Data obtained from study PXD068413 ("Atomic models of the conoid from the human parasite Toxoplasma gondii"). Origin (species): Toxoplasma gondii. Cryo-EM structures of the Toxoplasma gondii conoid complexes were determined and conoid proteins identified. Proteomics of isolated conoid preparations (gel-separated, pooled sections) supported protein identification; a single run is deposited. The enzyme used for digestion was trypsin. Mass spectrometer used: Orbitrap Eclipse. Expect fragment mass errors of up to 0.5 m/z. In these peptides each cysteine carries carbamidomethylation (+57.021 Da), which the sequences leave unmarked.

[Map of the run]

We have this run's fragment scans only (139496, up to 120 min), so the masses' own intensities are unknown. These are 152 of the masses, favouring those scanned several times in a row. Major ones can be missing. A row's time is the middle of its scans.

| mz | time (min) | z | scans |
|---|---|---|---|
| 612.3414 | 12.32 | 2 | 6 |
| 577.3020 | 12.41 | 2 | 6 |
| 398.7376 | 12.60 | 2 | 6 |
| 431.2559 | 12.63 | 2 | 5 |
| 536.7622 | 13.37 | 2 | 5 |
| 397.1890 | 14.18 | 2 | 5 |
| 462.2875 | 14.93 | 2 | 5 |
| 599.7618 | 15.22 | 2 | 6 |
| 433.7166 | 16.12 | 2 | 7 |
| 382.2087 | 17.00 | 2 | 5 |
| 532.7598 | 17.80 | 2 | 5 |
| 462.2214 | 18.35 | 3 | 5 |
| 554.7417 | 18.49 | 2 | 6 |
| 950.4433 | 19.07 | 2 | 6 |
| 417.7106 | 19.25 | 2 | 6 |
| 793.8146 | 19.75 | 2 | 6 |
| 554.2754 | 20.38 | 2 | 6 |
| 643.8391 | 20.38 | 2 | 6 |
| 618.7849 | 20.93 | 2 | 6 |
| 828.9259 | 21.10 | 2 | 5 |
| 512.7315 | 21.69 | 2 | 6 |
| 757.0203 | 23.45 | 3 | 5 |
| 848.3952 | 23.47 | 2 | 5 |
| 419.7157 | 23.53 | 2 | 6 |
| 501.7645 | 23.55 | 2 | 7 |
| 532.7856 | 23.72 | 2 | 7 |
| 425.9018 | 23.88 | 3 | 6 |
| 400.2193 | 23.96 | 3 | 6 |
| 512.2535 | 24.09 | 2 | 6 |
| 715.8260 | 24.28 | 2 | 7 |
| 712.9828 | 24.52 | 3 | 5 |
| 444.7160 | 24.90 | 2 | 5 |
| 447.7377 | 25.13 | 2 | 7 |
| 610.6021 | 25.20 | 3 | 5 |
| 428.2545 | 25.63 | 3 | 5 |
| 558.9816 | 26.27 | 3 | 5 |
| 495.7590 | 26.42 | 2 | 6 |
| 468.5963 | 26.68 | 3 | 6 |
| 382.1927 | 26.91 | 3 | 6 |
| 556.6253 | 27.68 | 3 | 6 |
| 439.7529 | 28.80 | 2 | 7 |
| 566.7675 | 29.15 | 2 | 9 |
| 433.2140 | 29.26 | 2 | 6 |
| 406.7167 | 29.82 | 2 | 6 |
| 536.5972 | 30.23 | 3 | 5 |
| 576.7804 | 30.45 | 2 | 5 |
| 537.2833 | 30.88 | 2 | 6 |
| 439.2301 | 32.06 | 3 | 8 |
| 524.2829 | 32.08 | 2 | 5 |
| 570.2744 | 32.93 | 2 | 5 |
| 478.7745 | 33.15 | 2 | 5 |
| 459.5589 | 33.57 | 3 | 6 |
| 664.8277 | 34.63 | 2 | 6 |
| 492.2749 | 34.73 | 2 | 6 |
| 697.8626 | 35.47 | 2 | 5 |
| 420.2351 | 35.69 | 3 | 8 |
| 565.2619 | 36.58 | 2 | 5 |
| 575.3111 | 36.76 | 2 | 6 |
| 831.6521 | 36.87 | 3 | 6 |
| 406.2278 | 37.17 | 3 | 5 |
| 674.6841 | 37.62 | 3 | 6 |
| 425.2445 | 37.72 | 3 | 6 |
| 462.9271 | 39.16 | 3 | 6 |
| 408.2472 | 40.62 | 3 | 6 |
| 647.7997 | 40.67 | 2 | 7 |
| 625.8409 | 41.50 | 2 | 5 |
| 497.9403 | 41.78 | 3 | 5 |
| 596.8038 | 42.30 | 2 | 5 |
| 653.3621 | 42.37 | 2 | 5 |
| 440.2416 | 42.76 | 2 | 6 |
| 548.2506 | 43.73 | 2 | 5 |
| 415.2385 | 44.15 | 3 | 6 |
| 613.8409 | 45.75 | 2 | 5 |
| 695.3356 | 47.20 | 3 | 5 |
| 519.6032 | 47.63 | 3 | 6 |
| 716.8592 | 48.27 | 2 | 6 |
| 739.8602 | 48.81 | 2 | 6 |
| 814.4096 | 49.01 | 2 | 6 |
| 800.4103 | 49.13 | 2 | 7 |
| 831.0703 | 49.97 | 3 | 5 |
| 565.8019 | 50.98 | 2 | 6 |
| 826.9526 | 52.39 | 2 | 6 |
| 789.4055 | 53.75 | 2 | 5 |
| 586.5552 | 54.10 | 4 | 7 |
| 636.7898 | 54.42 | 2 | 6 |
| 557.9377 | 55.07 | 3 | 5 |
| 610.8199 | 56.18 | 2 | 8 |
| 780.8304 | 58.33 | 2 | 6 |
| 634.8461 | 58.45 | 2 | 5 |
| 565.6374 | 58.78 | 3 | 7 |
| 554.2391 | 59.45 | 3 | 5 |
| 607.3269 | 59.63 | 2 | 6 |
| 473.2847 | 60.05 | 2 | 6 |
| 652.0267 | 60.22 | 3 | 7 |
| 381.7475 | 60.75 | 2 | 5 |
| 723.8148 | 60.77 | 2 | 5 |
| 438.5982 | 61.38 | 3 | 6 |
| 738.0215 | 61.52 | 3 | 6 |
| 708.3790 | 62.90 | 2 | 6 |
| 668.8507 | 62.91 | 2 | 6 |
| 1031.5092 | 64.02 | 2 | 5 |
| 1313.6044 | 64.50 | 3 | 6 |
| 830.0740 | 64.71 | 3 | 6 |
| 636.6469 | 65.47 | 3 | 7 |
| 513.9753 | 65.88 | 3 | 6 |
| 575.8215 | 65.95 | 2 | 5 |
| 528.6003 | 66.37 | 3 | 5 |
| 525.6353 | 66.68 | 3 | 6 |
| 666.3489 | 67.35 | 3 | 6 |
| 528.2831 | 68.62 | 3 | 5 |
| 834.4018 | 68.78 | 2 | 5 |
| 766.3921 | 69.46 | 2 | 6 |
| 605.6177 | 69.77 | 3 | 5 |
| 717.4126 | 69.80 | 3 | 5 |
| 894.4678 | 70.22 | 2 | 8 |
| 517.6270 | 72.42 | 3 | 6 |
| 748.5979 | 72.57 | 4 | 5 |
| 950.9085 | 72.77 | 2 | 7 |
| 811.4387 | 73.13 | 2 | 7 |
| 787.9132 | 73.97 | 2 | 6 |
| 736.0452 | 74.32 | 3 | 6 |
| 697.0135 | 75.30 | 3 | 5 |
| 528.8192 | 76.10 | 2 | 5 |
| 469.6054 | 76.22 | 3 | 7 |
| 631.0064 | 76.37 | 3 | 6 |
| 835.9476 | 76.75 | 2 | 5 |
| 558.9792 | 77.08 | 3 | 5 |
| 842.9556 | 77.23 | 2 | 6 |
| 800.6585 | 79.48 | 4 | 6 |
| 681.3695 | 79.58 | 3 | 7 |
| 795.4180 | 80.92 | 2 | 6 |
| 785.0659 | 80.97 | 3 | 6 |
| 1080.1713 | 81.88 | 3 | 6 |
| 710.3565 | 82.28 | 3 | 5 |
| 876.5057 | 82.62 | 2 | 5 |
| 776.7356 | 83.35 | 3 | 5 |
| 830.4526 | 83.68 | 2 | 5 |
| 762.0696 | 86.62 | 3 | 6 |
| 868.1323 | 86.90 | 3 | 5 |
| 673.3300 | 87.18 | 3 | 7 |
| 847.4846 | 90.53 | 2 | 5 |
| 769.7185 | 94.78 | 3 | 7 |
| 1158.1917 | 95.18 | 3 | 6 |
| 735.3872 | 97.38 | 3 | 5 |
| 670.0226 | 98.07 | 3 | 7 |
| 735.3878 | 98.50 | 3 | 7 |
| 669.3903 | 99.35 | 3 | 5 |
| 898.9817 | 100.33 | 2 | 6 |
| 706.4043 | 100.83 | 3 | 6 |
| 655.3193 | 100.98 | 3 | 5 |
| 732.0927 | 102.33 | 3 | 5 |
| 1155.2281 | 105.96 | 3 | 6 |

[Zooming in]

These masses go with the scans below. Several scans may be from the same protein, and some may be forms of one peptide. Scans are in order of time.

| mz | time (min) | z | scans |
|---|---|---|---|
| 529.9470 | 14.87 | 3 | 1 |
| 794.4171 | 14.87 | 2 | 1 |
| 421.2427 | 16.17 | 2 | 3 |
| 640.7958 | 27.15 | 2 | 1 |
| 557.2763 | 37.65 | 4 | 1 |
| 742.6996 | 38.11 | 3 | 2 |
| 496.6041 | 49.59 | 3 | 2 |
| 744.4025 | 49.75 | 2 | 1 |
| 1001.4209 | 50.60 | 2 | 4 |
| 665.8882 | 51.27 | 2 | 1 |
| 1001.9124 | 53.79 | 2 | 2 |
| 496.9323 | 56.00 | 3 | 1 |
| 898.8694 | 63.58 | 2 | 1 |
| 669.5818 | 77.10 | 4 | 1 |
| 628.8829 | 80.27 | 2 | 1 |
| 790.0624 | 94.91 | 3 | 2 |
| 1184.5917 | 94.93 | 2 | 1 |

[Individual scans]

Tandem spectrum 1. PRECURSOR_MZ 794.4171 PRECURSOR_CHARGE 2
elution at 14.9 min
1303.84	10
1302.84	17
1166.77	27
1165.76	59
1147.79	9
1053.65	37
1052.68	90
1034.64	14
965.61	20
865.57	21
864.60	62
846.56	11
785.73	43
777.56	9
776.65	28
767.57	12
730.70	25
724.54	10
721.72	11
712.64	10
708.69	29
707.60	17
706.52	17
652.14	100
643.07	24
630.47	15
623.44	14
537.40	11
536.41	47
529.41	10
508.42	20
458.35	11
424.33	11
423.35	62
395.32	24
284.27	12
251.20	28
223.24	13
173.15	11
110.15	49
Assignment: TAIHLSTPHTASSHK
Certainty: 99%
Protein: protein-serine/threonine phosphatase (PP2CHN, S8F9U5)
Labelled peaks:
m/z 110.15: Imm-H
m/z 173.15: b2
m/z 284.27: y2
m/z 395.32: a4
m/z 423.35: b4
m/z 424.33: b4 isotope
m/z 458.35: y4
m/z 508.42: a5
m/z 529.41: y5
m/z 536.41: b5
m/z 537.40: b5 isotope
m/z 623.44: b6
m/z 630.47: y6
m/z 643.07: y12-H2O++
m/z 652.14: y12++
m/z 706.52: b7-H2O
m/z 708.69: y13++
m/z 721.72: b14++
m/z 724.54: b7
m/z 767.57: y7
m/z 785.73: parent-H2O++
m/z 846.56: y8-H2O
m/z 864.60: y8
m/z 865.57: y8 isotope
m/z 965.61: y9
m/z 1034.64: y10-H2O
m/z 1052.68: y10
m/z 1053.65: y10 isotope
m/z 1147.79: y11-H2O
m/z 1165.76: y11
m/z 1166.77: y11 isotope
m/z 1302.84: y12
m/z 1303.84: y12 isotope

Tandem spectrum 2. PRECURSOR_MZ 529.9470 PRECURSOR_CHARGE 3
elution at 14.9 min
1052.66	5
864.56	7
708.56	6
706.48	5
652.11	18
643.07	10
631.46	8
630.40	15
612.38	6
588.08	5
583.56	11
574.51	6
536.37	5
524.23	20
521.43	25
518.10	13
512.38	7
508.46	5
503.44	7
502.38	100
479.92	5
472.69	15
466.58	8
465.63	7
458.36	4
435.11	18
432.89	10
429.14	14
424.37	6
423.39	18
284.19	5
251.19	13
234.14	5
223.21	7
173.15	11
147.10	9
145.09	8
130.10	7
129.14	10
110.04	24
Same neutral mass as scan 1, in a different charge state and at about the same time. Recurring here: that scan's b5, y2, y4, y6, y8, y10, y12++ and y13++.
Assignment: TAIHLSTPHTASSHK
Certainty: 99%
Protein: protein-serine/threonine phosphatase (PP2CHN, S8F9U5)
Labelled peaks:
m/z 110.04: Imm-H
m/z 129.14: y1-H2O
m/z 145.09: a2
m/z 147.10: y1
m/z 173.15: b2
m/z 284.19: y2
m/z 423.39: b4
m/z 424.37: b4 isotope
m/z 429.14: y12-H2O+++
m/z 432.89: y8++
m/z 435.11: y12+++
m/z 458.36: y4
m/z 472.69: y13+++
m/z 479.92: b9++
m/z 508.46: a5
m/z 512.38: y5-NH3
m/z 521.43: b10-H2O++
m/z 524.23: parent-H2O+++
m/z 536.37: b5
m/z 574.51: y11-H2O++
m/z 583.56: y11++
m/z 612.38: y6-H2O
m/z 630.40: y6
m/z 631.46: y6 isotope
m/z 643.07: y12-H2O++
m/z 652.11: y12++
m/z 706.48: b7-H2O
m/z 708.56: y13++
m/z 864.56: y8
m/z 1052.66: y10

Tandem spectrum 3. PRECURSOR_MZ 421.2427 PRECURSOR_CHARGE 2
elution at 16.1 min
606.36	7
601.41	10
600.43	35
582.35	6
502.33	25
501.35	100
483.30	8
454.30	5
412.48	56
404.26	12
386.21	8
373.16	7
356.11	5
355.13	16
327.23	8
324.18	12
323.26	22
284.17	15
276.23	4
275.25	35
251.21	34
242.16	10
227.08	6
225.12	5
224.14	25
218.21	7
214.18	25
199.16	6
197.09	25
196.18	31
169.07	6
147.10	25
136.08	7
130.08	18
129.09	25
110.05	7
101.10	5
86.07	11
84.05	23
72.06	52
Assignment: QIVPEGAK
Certainty: 99%
Protein: protein-serine/threonine phosphatase (PP2CHN, S8F9U5)
Labelled peaks:
m/z 72.06: Imm-V
m/z 86.07: Imm-L/I
m/z 101.10: a1
m/z 147.10: y1
m/z 214.18: a2
m/z 218.21: y2
m/z 224.14: b2-H2O
m/z 242.16: b2
m/z 251.21: y5++
m/z 275.25: y3
m/z 323.26: b3-H2O
m/z 386.21: y4-H2O
m/z 404.26: y4
m/z 412.48: parent-H2O++
m/z 483.30: y5-H2O
m/z 501.35: y5
m/z 502.33: y5 isotope
m/z 582.35: y6-H2O
m/z 600.43: y6
m/z 601.41: y6 isotope
m/z 606.36: b6-H2O

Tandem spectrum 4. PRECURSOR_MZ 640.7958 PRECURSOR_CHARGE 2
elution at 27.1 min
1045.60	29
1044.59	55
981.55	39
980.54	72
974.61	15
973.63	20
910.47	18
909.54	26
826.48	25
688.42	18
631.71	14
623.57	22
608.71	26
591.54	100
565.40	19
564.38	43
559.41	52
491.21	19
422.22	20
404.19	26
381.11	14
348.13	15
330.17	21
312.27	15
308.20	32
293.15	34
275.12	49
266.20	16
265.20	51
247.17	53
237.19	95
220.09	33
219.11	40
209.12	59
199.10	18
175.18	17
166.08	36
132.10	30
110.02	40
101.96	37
Assignment: VHAM(ox)FDGFQGR
Certainty: 99%
Protein: protein-serine/threonine phosphatase (PP2CHN, S8F9U5)
Labelled peaks:
m/z 110.02: Imm-H
m/z 175.18: y1
m/z 209.12: a2
m/z 219.11: b2-H2O
m/z 237.19: b2
m/z 308.20: b3
m/z 564.38: y5
m/z 565.40: y5 isotope
m/z 591.54: y10++
m/z 631.71: parent-H2O++
m/z 826.48: y7
m/z 973.63: y8
m/z 974.61: y8 isotope
m/z 1044.59: y9
m/z 1045.60: y9 isotope

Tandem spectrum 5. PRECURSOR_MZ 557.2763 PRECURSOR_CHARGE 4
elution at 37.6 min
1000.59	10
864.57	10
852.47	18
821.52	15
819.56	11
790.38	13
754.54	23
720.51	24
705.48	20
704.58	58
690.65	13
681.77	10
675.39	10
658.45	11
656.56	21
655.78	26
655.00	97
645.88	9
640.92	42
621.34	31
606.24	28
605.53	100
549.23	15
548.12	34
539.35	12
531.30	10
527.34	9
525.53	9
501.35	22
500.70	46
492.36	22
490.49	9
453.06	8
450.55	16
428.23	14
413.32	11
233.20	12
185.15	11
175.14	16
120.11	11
Assignment: RPTSESPHSDDVVVVEGM(ox)LR
Certainty: 99%
Protein: protein-serine/threonine phosphatase (PP2CHN, S8F9U5)
Labelled peaks:
m/z 175.14: y1
m/z 490.49: b9++
m/z 492.36: y4
m/z 548.12: b10++
m/z 605.53: b11++
m/z 621.34: y5
m/z 645.88: b12-H2O++
m/z 655.00: b12++
m/z 658.45: b6
m/z 704.58: b13++
m/z 720.51: y6
m/z 819.56: y7
m/z 864.57: a8
m/z 1000.59: y9-NH3

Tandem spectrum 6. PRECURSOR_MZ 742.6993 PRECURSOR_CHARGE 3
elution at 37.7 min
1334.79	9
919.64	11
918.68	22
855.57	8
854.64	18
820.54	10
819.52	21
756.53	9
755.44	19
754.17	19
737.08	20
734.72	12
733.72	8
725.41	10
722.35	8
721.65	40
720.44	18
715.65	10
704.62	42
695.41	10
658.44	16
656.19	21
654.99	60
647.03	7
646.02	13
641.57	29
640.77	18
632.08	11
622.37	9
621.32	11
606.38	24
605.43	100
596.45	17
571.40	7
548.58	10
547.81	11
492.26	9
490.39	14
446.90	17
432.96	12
Same neutral mass as scan 5, at another charge and at about the same time. Shared peaks include that scan's b10++, b11++, b12++, b13++, y4, y5, y6 and y7.
Assignment: RPTSESPHSDDVVVVEGM(ox)LR
Certainty: 99%
Protein: protein-serine/threonine phosphatase (PP2CHN, S8F9U5)
Labelled peaks:
m/z 446.90: b8++
m/z 490.39: b9++
m/z 492.26: y4
m/z 547.81: b10++
m/z 571.40: b5
m/z 596.45: b11-H2O++
m/z 605.43: b11++
m/z 621.32: y5
m/z 646.02: b12-H2O++
m/z 654.99: b12++
m/z 658.44: b6 or y18+++
m/z 695.41: b13-H2O++
m/z 704.62: b13++
m/z 720.44: y6
m/z 754.17: b14++
m/z 755.44: b7
m/z 756.53: b7 isotope
m/z 819.52: y7
m/z 820.54: y7 isotope
m/z 918.68: y8
m/z 919.64: y8 isotope
m/z 1334.79: y12

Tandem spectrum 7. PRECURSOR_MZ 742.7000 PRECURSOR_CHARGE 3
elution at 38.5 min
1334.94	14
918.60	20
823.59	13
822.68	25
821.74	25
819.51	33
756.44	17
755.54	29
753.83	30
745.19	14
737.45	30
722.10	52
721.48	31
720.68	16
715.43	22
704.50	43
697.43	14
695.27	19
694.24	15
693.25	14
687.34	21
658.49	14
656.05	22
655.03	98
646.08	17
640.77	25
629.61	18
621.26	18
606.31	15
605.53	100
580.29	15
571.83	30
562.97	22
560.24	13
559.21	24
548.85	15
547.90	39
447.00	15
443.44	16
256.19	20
The same neutral mass as scan 5, in a different charge state. Shared peaks include scan 5's b10++, b11++, b12++, b13++, y5, y6 and y7.
Assignment: RPTSESPHSDDVVVVEGM(ox)LR
Certainty: 90%
Protein: protein-serine/threonine phosphatase (PP2CHN, S8F9U5)
Labelled peaks:
m/z 447.00: b8++
m/z 547.90: b10++
m/z 605.53: b11++
m/z 621.26: y5
m/z 646.08: b12-H2O++
m/z 655.03: b12++
m/z 658.49: b6 or y18+++
m/z 704.50: b13++
m/z 720.68: y6
m/z 737.45: b7-H2O
m/z 745.19: b14-H2O++
m/z 753.83: b14++
m/z 755.54: b7
m/z 756.44: b7 isotope
m/z 819.51: y7
m/z 918.60: y8
m/z 1334.94: y12

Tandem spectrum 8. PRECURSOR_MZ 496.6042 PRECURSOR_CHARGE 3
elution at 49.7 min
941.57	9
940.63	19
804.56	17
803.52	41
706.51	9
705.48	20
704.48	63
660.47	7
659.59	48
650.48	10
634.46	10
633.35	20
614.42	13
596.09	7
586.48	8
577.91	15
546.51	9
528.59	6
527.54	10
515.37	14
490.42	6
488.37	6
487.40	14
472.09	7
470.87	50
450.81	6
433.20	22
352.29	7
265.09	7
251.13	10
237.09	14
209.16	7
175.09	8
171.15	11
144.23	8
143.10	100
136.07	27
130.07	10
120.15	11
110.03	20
Assignment: GIYTIHVASLGNSR
Certainty: 99%
Protein: protein-serine/threonine phosphatase (PP2CHN, S8F9U5)
Labelled peaks:
m/z 110.03: Imm-H
m/z 136.07: Imm-Y
m/z 143.10: a2
m/z 171.15: b2
m/z 175.09: y1
m/z 433.20: y4
m/z 470.87: y9++
m/z 527.54: y10++
m/z 577.91: y11++
m/z 633.35: y6
m/z 634.46: y6 isotope
m/z 650.48: y12-H2O++
m/z 659.59: y12++
m/z 704.48: y7
m/z 705.48: y7 isotope
m/z 803.52: y8
m/z 804.56: y8 isotope
m/z 940.63: y9
m/z 941.57: y9 isotope

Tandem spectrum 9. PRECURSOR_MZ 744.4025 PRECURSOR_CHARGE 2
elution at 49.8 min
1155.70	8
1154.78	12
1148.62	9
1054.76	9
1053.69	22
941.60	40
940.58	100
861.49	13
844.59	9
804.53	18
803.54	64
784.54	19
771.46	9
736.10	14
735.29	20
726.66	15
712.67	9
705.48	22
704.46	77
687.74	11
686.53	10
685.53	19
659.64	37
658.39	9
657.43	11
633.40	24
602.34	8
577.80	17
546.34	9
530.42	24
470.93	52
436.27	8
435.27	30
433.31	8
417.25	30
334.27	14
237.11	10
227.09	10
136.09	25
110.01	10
Same neutral mass as scan 8, at another charge and at about the same time. The peaks in common include that scan's y4, y6, y7, y8, y9, y9++ and y12++.
Assignment: GIYTIHVASLGNSR
Certainty: 99%
Protein: protein-serine/threonine phosphatase (PP2CHN, S8F9U5)
Labelled peaks:
m/z 110.01: Imm-H
m/z 136.09: Imm-Y
m/z 334.27: b3
m/z 417.25: b4-H2O
m/z 433.31: y4
m/z 435.27: b4
m/z 436.27: b4 isotope
m/z 470.93: y9++
m/z 530.42: b5-H2O
m/z 546.34: y5
m/z 633.40: y6
m/z 657.43: a6
m/z 659.64: y12++
m/z 685.53: b6
m/z 686.53: b6 isotope
m/z 704.46: y7
m/z 705.48: y7 isotope
m/z 735.29: parent-H2O++
m/z 784.54: b7
m/z 803.54: y8
m/z 804.53: y8 isotope
m/z 940.58: y9
m/z 941.60: y9 isotope
m/z 1053.69: y10
m/z 1054.76: y10 isotope
m/z 1154.78: y11
m/z 1155.70: y11 isotope

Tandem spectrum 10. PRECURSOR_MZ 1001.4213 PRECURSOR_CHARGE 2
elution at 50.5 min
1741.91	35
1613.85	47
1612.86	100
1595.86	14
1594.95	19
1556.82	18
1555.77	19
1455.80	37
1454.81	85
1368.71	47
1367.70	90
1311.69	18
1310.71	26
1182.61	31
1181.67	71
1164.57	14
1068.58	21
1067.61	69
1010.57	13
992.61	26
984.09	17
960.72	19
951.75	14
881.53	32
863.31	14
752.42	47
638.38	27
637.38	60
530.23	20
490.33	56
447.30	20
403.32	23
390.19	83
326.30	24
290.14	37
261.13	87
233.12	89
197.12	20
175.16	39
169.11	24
Assignment: M(ox)LEGTSGENGEEDFSIDR
Certainty: 99%
Protein: protein-serine/threonine phosphatase (PP2CHN, S8F9U5)
Labelled peaks:
m/z 175.16: y1
m/z 233.12: a2
m/z 261.13: b2
m/z 290.14: y2
m/z 390.19: b3
m/z 403.32: y3
m/z 447.30: b4
m/z 490.33: y4
m/z 530.23: b5-H2O
m/z 637.38: y5
m/z 638.38: y5 isotope
m/z 752.42: y6
m/z 881.53: y7
m/z 1010.57: y8
m/z 1067.61: y9
m/z 1068.58: y9 isotope
m/z 1164.57: y10-NH3
m/z 1181.67: y10
m/z 1182.61: y10 isotope
m/z 1310.71: y11
m/z 1311.69: y11 isotope
m/z 1367.70: y12
m/z 1368.71: y12 isotope
m/z 1454.81: y13
m/z 1455.80: y13 isotope
m/z 1555.77: y14
m/z 1556.82: y14 isotope
m/z 1612.86: y15
m/z 1613.85: y15 isotope
m/z 1741.91: y16

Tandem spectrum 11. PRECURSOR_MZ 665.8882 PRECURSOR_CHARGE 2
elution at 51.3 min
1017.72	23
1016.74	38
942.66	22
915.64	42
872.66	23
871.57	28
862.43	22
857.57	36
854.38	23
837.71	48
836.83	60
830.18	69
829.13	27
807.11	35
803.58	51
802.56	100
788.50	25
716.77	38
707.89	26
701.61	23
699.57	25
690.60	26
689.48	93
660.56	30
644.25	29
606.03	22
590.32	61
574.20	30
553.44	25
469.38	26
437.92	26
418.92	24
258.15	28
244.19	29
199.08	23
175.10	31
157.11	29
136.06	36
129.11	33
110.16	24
Assignment: VGASTLLVTQSVR
Certainty: 99%
Protein: Glucose inhibited division protein A subfamily protein (TGME49_242010, S8GFK7)
Labelled peaks:
m/z 129.11: a2
m/z 157.11: b2
m/z 175.10: y1
m/z 590.32: y5
m/z 689.48: y6
m/z 690.60: y6 isotope
m/z 802.56: y7
m/z 803.58: y7 isotope
m/z 915.64: y8
m/z 942.66: a10
m/z 1016.74: y9
m/z 1017.72: y9 isotope

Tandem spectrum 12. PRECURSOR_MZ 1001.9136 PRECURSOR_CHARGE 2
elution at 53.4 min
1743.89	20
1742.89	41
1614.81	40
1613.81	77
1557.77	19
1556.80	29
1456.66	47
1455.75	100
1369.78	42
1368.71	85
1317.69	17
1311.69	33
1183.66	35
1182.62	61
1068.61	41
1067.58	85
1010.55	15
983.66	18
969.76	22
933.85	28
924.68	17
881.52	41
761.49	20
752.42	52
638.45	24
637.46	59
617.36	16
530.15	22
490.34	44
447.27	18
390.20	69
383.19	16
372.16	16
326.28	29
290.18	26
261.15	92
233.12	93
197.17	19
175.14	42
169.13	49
Compared with scan 10, the neutral mass is about 0.98 Da heavier. The peaks in common include scan 10's y1, y2, y4, y5, y6, y7, y8 and y9.
Assignment: M(ox)LEGTSGEN(deam)GEEDFSIDR
Certainty: 95%
Protein: protein-serine/threonine phosphatase (PP2CHN, S8F9U5)
Labelled peaks:
m/z 175.14: y1
m/z 233.12: a2
m/z 261.15: b2
m/z 290.18: y2
m/z 372.16: b3-H2O
m/z 390.20: b3
m/z 447.27: b4
m/z 490.34: y4
m/z 617.36: b6-H2O
m/z 637.46: y5
m/z 638.45: y5 isotope
m/z 752.42: y6
m/z 881.52: y7
m/z 1010.55: y8
m/z 1067.58: y9
m/z 1068.61: y9 isotope
m/z 1182.62: y10
m/z 1183.66: y10 isotope
m/z 1311.69: y11
m/z 1368.71: y12
m/z 1369.78: y12 isotope
m/z 1455.75: y13
m/z 1456.66: y13 isotope
m/z 1556.80: y14
m/z 1557.77: y14 isotope
m/z 1613.81: y15
m/z 1614.81: y15 isotope
m/z 1742.89: y16
m/z 1743.89: y16 isotope

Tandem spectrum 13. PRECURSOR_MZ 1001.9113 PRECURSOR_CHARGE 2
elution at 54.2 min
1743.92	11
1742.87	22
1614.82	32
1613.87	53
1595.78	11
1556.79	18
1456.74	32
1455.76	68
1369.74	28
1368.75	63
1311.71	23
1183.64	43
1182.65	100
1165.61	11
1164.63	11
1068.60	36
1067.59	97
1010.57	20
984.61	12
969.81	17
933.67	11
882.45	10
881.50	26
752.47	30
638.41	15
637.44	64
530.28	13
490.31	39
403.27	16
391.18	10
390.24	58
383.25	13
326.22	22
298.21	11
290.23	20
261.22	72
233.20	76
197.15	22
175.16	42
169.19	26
Same precursor as scan 12. Shared peaks include scan 12's y9, y10, y11, y12, y13, y14, y15 and y16.
Assignment: M(ox)LEGTSGEN(deam)GEEDFSIDR
Certainty: 95%
Protein: protein-serine/threonine phosphatase (PP2CHN, S8F9U5)
Labelled peaks:
m/z 175.16: y1
m/z 233.20: a2
m/z 261.22: b2
m/z 290.23: y2
m/z 390.24: b3
m/z 391.18: b3 isotope
m/z 403.27: y3
m/z 490.31: y4
m/z 530.28: b5-H2O
m/z 637.44: y5
m/z 638.41: y5 isotope
m/z 752.47: y6
m/z 881.50: y7
m/z 882.45: y7 isotope
m/z 1010.57: y8
m/z 1067.59: y9
m/z 1068.60: y9 isotope
m/z 1164.63: y10-H2O
m/z 1165.61: y10-NH3
m/z 1182.65: y10
m/z 1183.64: y10 isotope
m/z 1311.71: y11
m/z 1368.75: y12
m/z 1369.74: y12 isotope
m/z 1455.76: y13
m/z 1456.74: y13 isotope
m/z 1556.79: y14
m/z 1595.78: y15-H2O
m/z 1613.87: y15
m/z 1614.82: y15 isotope
m/z 1742.87: y16
m/z 1743.92: y16 isotope

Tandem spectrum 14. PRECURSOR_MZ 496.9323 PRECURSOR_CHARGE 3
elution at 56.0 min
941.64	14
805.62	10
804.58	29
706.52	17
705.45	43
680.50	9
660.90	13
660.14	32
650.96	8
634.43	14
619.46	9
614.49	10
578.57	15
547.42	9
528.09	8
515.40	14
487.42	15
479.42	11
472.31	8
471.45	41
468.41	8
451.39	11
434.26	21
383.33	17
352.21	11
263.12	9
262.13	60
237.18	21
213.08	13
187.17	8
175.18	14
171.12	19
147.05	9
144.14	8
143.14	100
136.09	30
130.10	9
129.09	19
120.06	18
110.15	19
Assignment: GIYTIHVASLGN(deam)SR
Certainty: 98%
Protein: protein-serine/threonine phosphatase (PP2CHN, S8F9U5)
Labelled peaks:
m/z 110.15: Imm-H
m/z 136.09: Imm-Y
m/z 143.14: a2
m/z 171.12: b2
m/z 175.18: y1
m/z 262.13: y2
m/z 434.26: y4
m/z 471.45: y9++
m/z 528.09: y10++
m/z 547.42: y5
m/z 578.57: y11++
m/z 614.49: b12++
m/z 634.43: y6
m/z 650.96: y12-H2O++
m/z 660.14: y12++
m/z 705.45: y7
m/z 706.52: y7 isotope
m/z 804.58: y8
m/z 805.62: y8 isotope
m/z 941.64: y9

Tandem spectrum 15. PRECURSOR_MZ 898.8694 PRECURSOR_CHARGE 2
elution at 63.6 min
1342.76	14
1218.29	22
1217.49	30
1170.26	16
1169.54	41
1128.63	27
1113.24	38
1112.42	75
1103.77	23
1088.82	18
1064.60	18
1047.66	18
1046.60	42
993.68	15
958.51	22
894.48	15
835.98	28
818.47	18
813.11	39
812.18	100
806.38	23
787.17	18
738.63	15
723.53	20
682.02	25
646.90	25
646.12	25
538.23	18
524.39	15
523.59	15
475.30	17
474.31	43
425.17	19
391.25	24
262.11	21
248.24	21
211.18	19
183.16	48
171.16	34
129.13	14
Assignment: M(ox)NEFMAVDTSGEFM(ox)R
Certainty: 60%
Also possible: M(ox)NEFM(ox)AVDTSGEFMR 30%
The fragments leave the site open.
Protein: protein-serine/threonine phosphatase (PP2CHN, S8F9U5)
Labelled peaks for the first candidate:
m/z 262.11: b2
m/z 391.25: b3
m/z 538.23: b4
m/z 723.53: b6-NH3
m/z 958.51: y8
m/z 1128.63: y10

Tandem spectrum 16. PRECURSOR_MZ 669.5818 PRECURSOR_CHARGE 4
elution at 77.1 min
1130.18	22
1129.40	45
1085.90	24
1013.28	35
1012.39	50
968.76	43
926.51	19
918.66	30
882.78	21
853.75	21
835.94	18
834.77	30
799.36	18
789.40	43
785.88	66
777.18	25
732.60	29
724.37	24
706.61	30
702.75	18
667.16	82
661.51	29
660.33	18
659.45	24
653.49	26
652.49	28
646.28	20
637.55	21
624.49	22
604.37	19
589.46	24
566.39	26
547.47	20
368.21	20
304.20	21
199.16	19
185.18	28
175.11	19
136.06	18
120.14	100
Assignment: SSFPSFSTEELEQLEAHRPQSLR
Certainty: 99%
Protein: Glucose inhibited division protein A subfamily protein (TGME49_242010, S8GFK7)
Labelled peaks:
m/z 120.14: Imm-F
m/z 175.11: y1 or b2
m/z 304.20: b3-H2O
m/z 547.47: y9++
m/z 646.28: y16+++
m/z 732.60: y12++
m/z 785.88: y20+++
m/z 789.40: y13++
m/z 834.77: y21+++ or b22+++
m/z 853.75: y14++
m/z 968.76: y16++
m/z 1012.39: y17++
m/z 1085.90: y18++
m/z 1129.40: y19++

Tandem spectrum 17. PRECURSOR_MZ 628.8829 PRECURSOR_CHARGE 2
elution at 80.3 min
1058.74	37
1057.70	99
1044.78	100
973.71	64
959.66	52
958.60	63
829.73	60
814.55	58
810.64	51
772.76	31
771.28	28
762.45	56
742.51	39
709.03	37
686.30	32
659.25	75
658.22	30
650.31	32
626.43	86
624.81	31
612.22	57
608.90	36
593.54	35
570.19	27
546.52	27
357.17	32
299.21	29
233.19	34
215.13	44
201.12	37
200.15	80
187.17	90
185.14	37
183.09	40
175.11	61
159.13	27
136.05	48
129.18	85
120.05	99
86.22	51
Assignment: AKVESLLDLLR
Certainty: 98%
Protein: Glucose inhibited division protein A subfamily protein (TGME49_242010, S8GFK7)
Labelled peaks:
m/z 86.22: Imm-L/I
m/z 175.11: y1
m/z 200.15: b2
m/z 299.21: b3
m/z 593.54: y10++
m/z 742.51: y6
m/z 829.73: y7
m/z 958.60: y8
m/z 1057.70: y9
m/z 1058.74: y9 isotope

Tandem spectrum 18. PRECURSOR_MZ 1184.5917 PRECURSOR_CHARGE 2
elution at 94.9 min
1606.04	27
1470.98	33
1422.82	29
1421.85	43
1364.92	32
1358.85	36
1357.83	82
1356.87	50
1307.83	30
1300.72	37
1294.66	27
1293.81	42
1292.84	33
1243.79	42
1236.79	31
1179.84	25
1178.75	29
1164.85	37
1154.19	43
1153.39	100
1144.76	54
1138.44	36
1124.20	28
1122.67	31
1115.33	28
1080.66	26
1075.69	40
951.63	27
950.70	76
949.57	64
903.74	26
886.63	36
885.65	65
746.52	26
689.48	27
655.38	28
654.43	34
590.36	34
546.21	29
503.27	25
Assignment: EFTSVAEALGGPLM(ox)PVVAM(ox)NFR
Certainty: 60%
Also possible: HLGYGEQTSTLYDRLANMAAR isolated at M+1 5%; none of these 35%
More than one peptide fits the precursor and some of the fragments.
Protein: protein-serine/threonine phosphatase (PP2CHN, S8F9U5), if the peptide is right
Labelled peaks for the first candidate:
m/z 546.21: b5-H2O
m/z 654.43: y5
m/z 746.52: b7-H2O
m/z 949.57: y8

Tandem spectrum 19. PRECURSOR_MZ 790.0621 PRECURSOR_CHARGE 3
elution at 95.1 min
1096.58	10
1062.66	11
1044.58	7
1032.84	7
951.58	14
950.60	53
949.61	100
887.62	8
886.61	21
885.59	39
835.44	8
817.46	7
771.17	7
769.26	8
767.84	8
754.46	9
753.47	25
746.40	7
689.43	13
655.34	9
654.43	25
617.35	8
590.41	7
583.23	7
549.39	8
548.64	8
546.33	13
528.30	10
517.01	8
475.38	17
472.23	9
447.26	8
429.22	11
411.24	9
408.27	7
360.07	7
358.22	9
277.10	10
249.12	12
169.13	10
Assignment: EFTSVAEALGGPLM(ox)PVVAM(ox)NFR
Certainty: 90%
Protein: protein-serine/threonine phosphatase (PP2CHN, S8F9U5)
Labelled peaks:
m/z 249.12: a2
m/z 277.10: b2
m/z 447.26: b4-H2O
m/z 475.38: y8++
m/z 546.33: b5-H2O
m/z 583.23: y4
m/z 617.35: b6-H2O
m/z 654.43: y5
m/z 655.34: y5 isotope
m/z 746.40: b7-H2O
m/z 753.47: y6
m/z 754.46: y6 isotope
m/z 767.84: y14++
m/z 817.46: b8-H2O
m/z 835.44: b8
m/z 949.61: y8
m/z 950.60: y8 isotope
m/z 1044.58: b11-H2O
m/z 1062.66: b11
m/z 1096.58: y9

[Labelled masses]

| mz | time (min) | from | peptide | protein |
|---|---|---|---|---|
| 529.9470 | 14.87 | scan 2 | TAIHLSTPHTASSHK | PP2CHN |
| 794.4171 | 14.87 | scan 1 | TAIHLSTPHTASSHK | PP2CHN |
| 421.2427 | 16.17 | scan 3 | QIVPEGAK | PP2CHN |
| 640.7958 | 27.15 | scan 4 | VHAM(ox)FDGFQGR | PP2CHN |
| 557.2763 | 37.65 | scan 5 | RPTSESPHSDDVVVVEGM(ox)LR | PP2CHN |
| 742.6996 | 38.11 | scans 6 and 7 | RPTSESPHSDDVVVVEGM(ox)LR | PP2CHN |
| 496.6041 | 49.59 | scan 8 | GIYTIHVASLGNSR | PP2CHN |
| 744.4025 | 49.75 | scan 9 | GIYTIHVASLGNSR | PP2CHN |
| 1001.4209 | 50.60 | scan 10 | M(ox)LEGTSGENGEEDFSIDR | PP2CHN |
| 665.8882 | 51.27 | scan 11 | VGASTLLVTQSVR | Glucose inhibited division protein A subfamily protein (S8GFK7) |
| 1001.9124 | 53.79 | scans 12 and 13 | M(ox)LEGTSGEN(deam)GEEDFSIDR | PP2CHN |
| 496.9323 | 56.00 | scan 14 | GIYTIHVASLGN(deam)SR | PP2CHN |
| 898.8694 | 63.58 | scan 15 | M(ox)NEFMAVDTSGEFM(ox)R (site uncertain) | PP2CHN |
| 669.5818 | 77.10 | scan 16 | SSFPSFSTEELEQLEAHRPQSLR | Glucose inhibited division protein A subfamily protein (S8GFK7) |
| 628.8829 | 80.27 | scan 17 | AKVESLLDLLR | Glucose inhibited division protein A subfamily protein (S8GFK7) |
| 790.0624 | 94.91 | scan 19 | EFTSVAEALGGPLM(ox)PVVAM(ox)NFR | PP2CHN |
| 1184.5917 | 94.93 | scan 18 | EFTSVAEALGGPLM(ox)PVVAM(ox)NFR (uncertain) | PP2CHN, if the peptide is right |

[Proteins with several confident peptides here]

- Scans 1, 2, 3, 4, 5, 6, 7, 8, 9, 10, 12, 13, 14, 15 and 19: 8 peptides of protein-serine/threonine phosphatase (PP2CHN, S8F9U5). These scans cover residues 99-113, 133-152, 159-169, 236-265, 273-286, 294-308 and 442-459 of its 479 residues. Scan 18 may belong here too.
- Scans 11, 16 and 17: 3 peptides of Glucose inhibited division protein A subfamily protein (TGME49_242010, S8GFK7). These scans cover residues 351-363, 1075-1085 and 1459-1481 of its 1509 residues.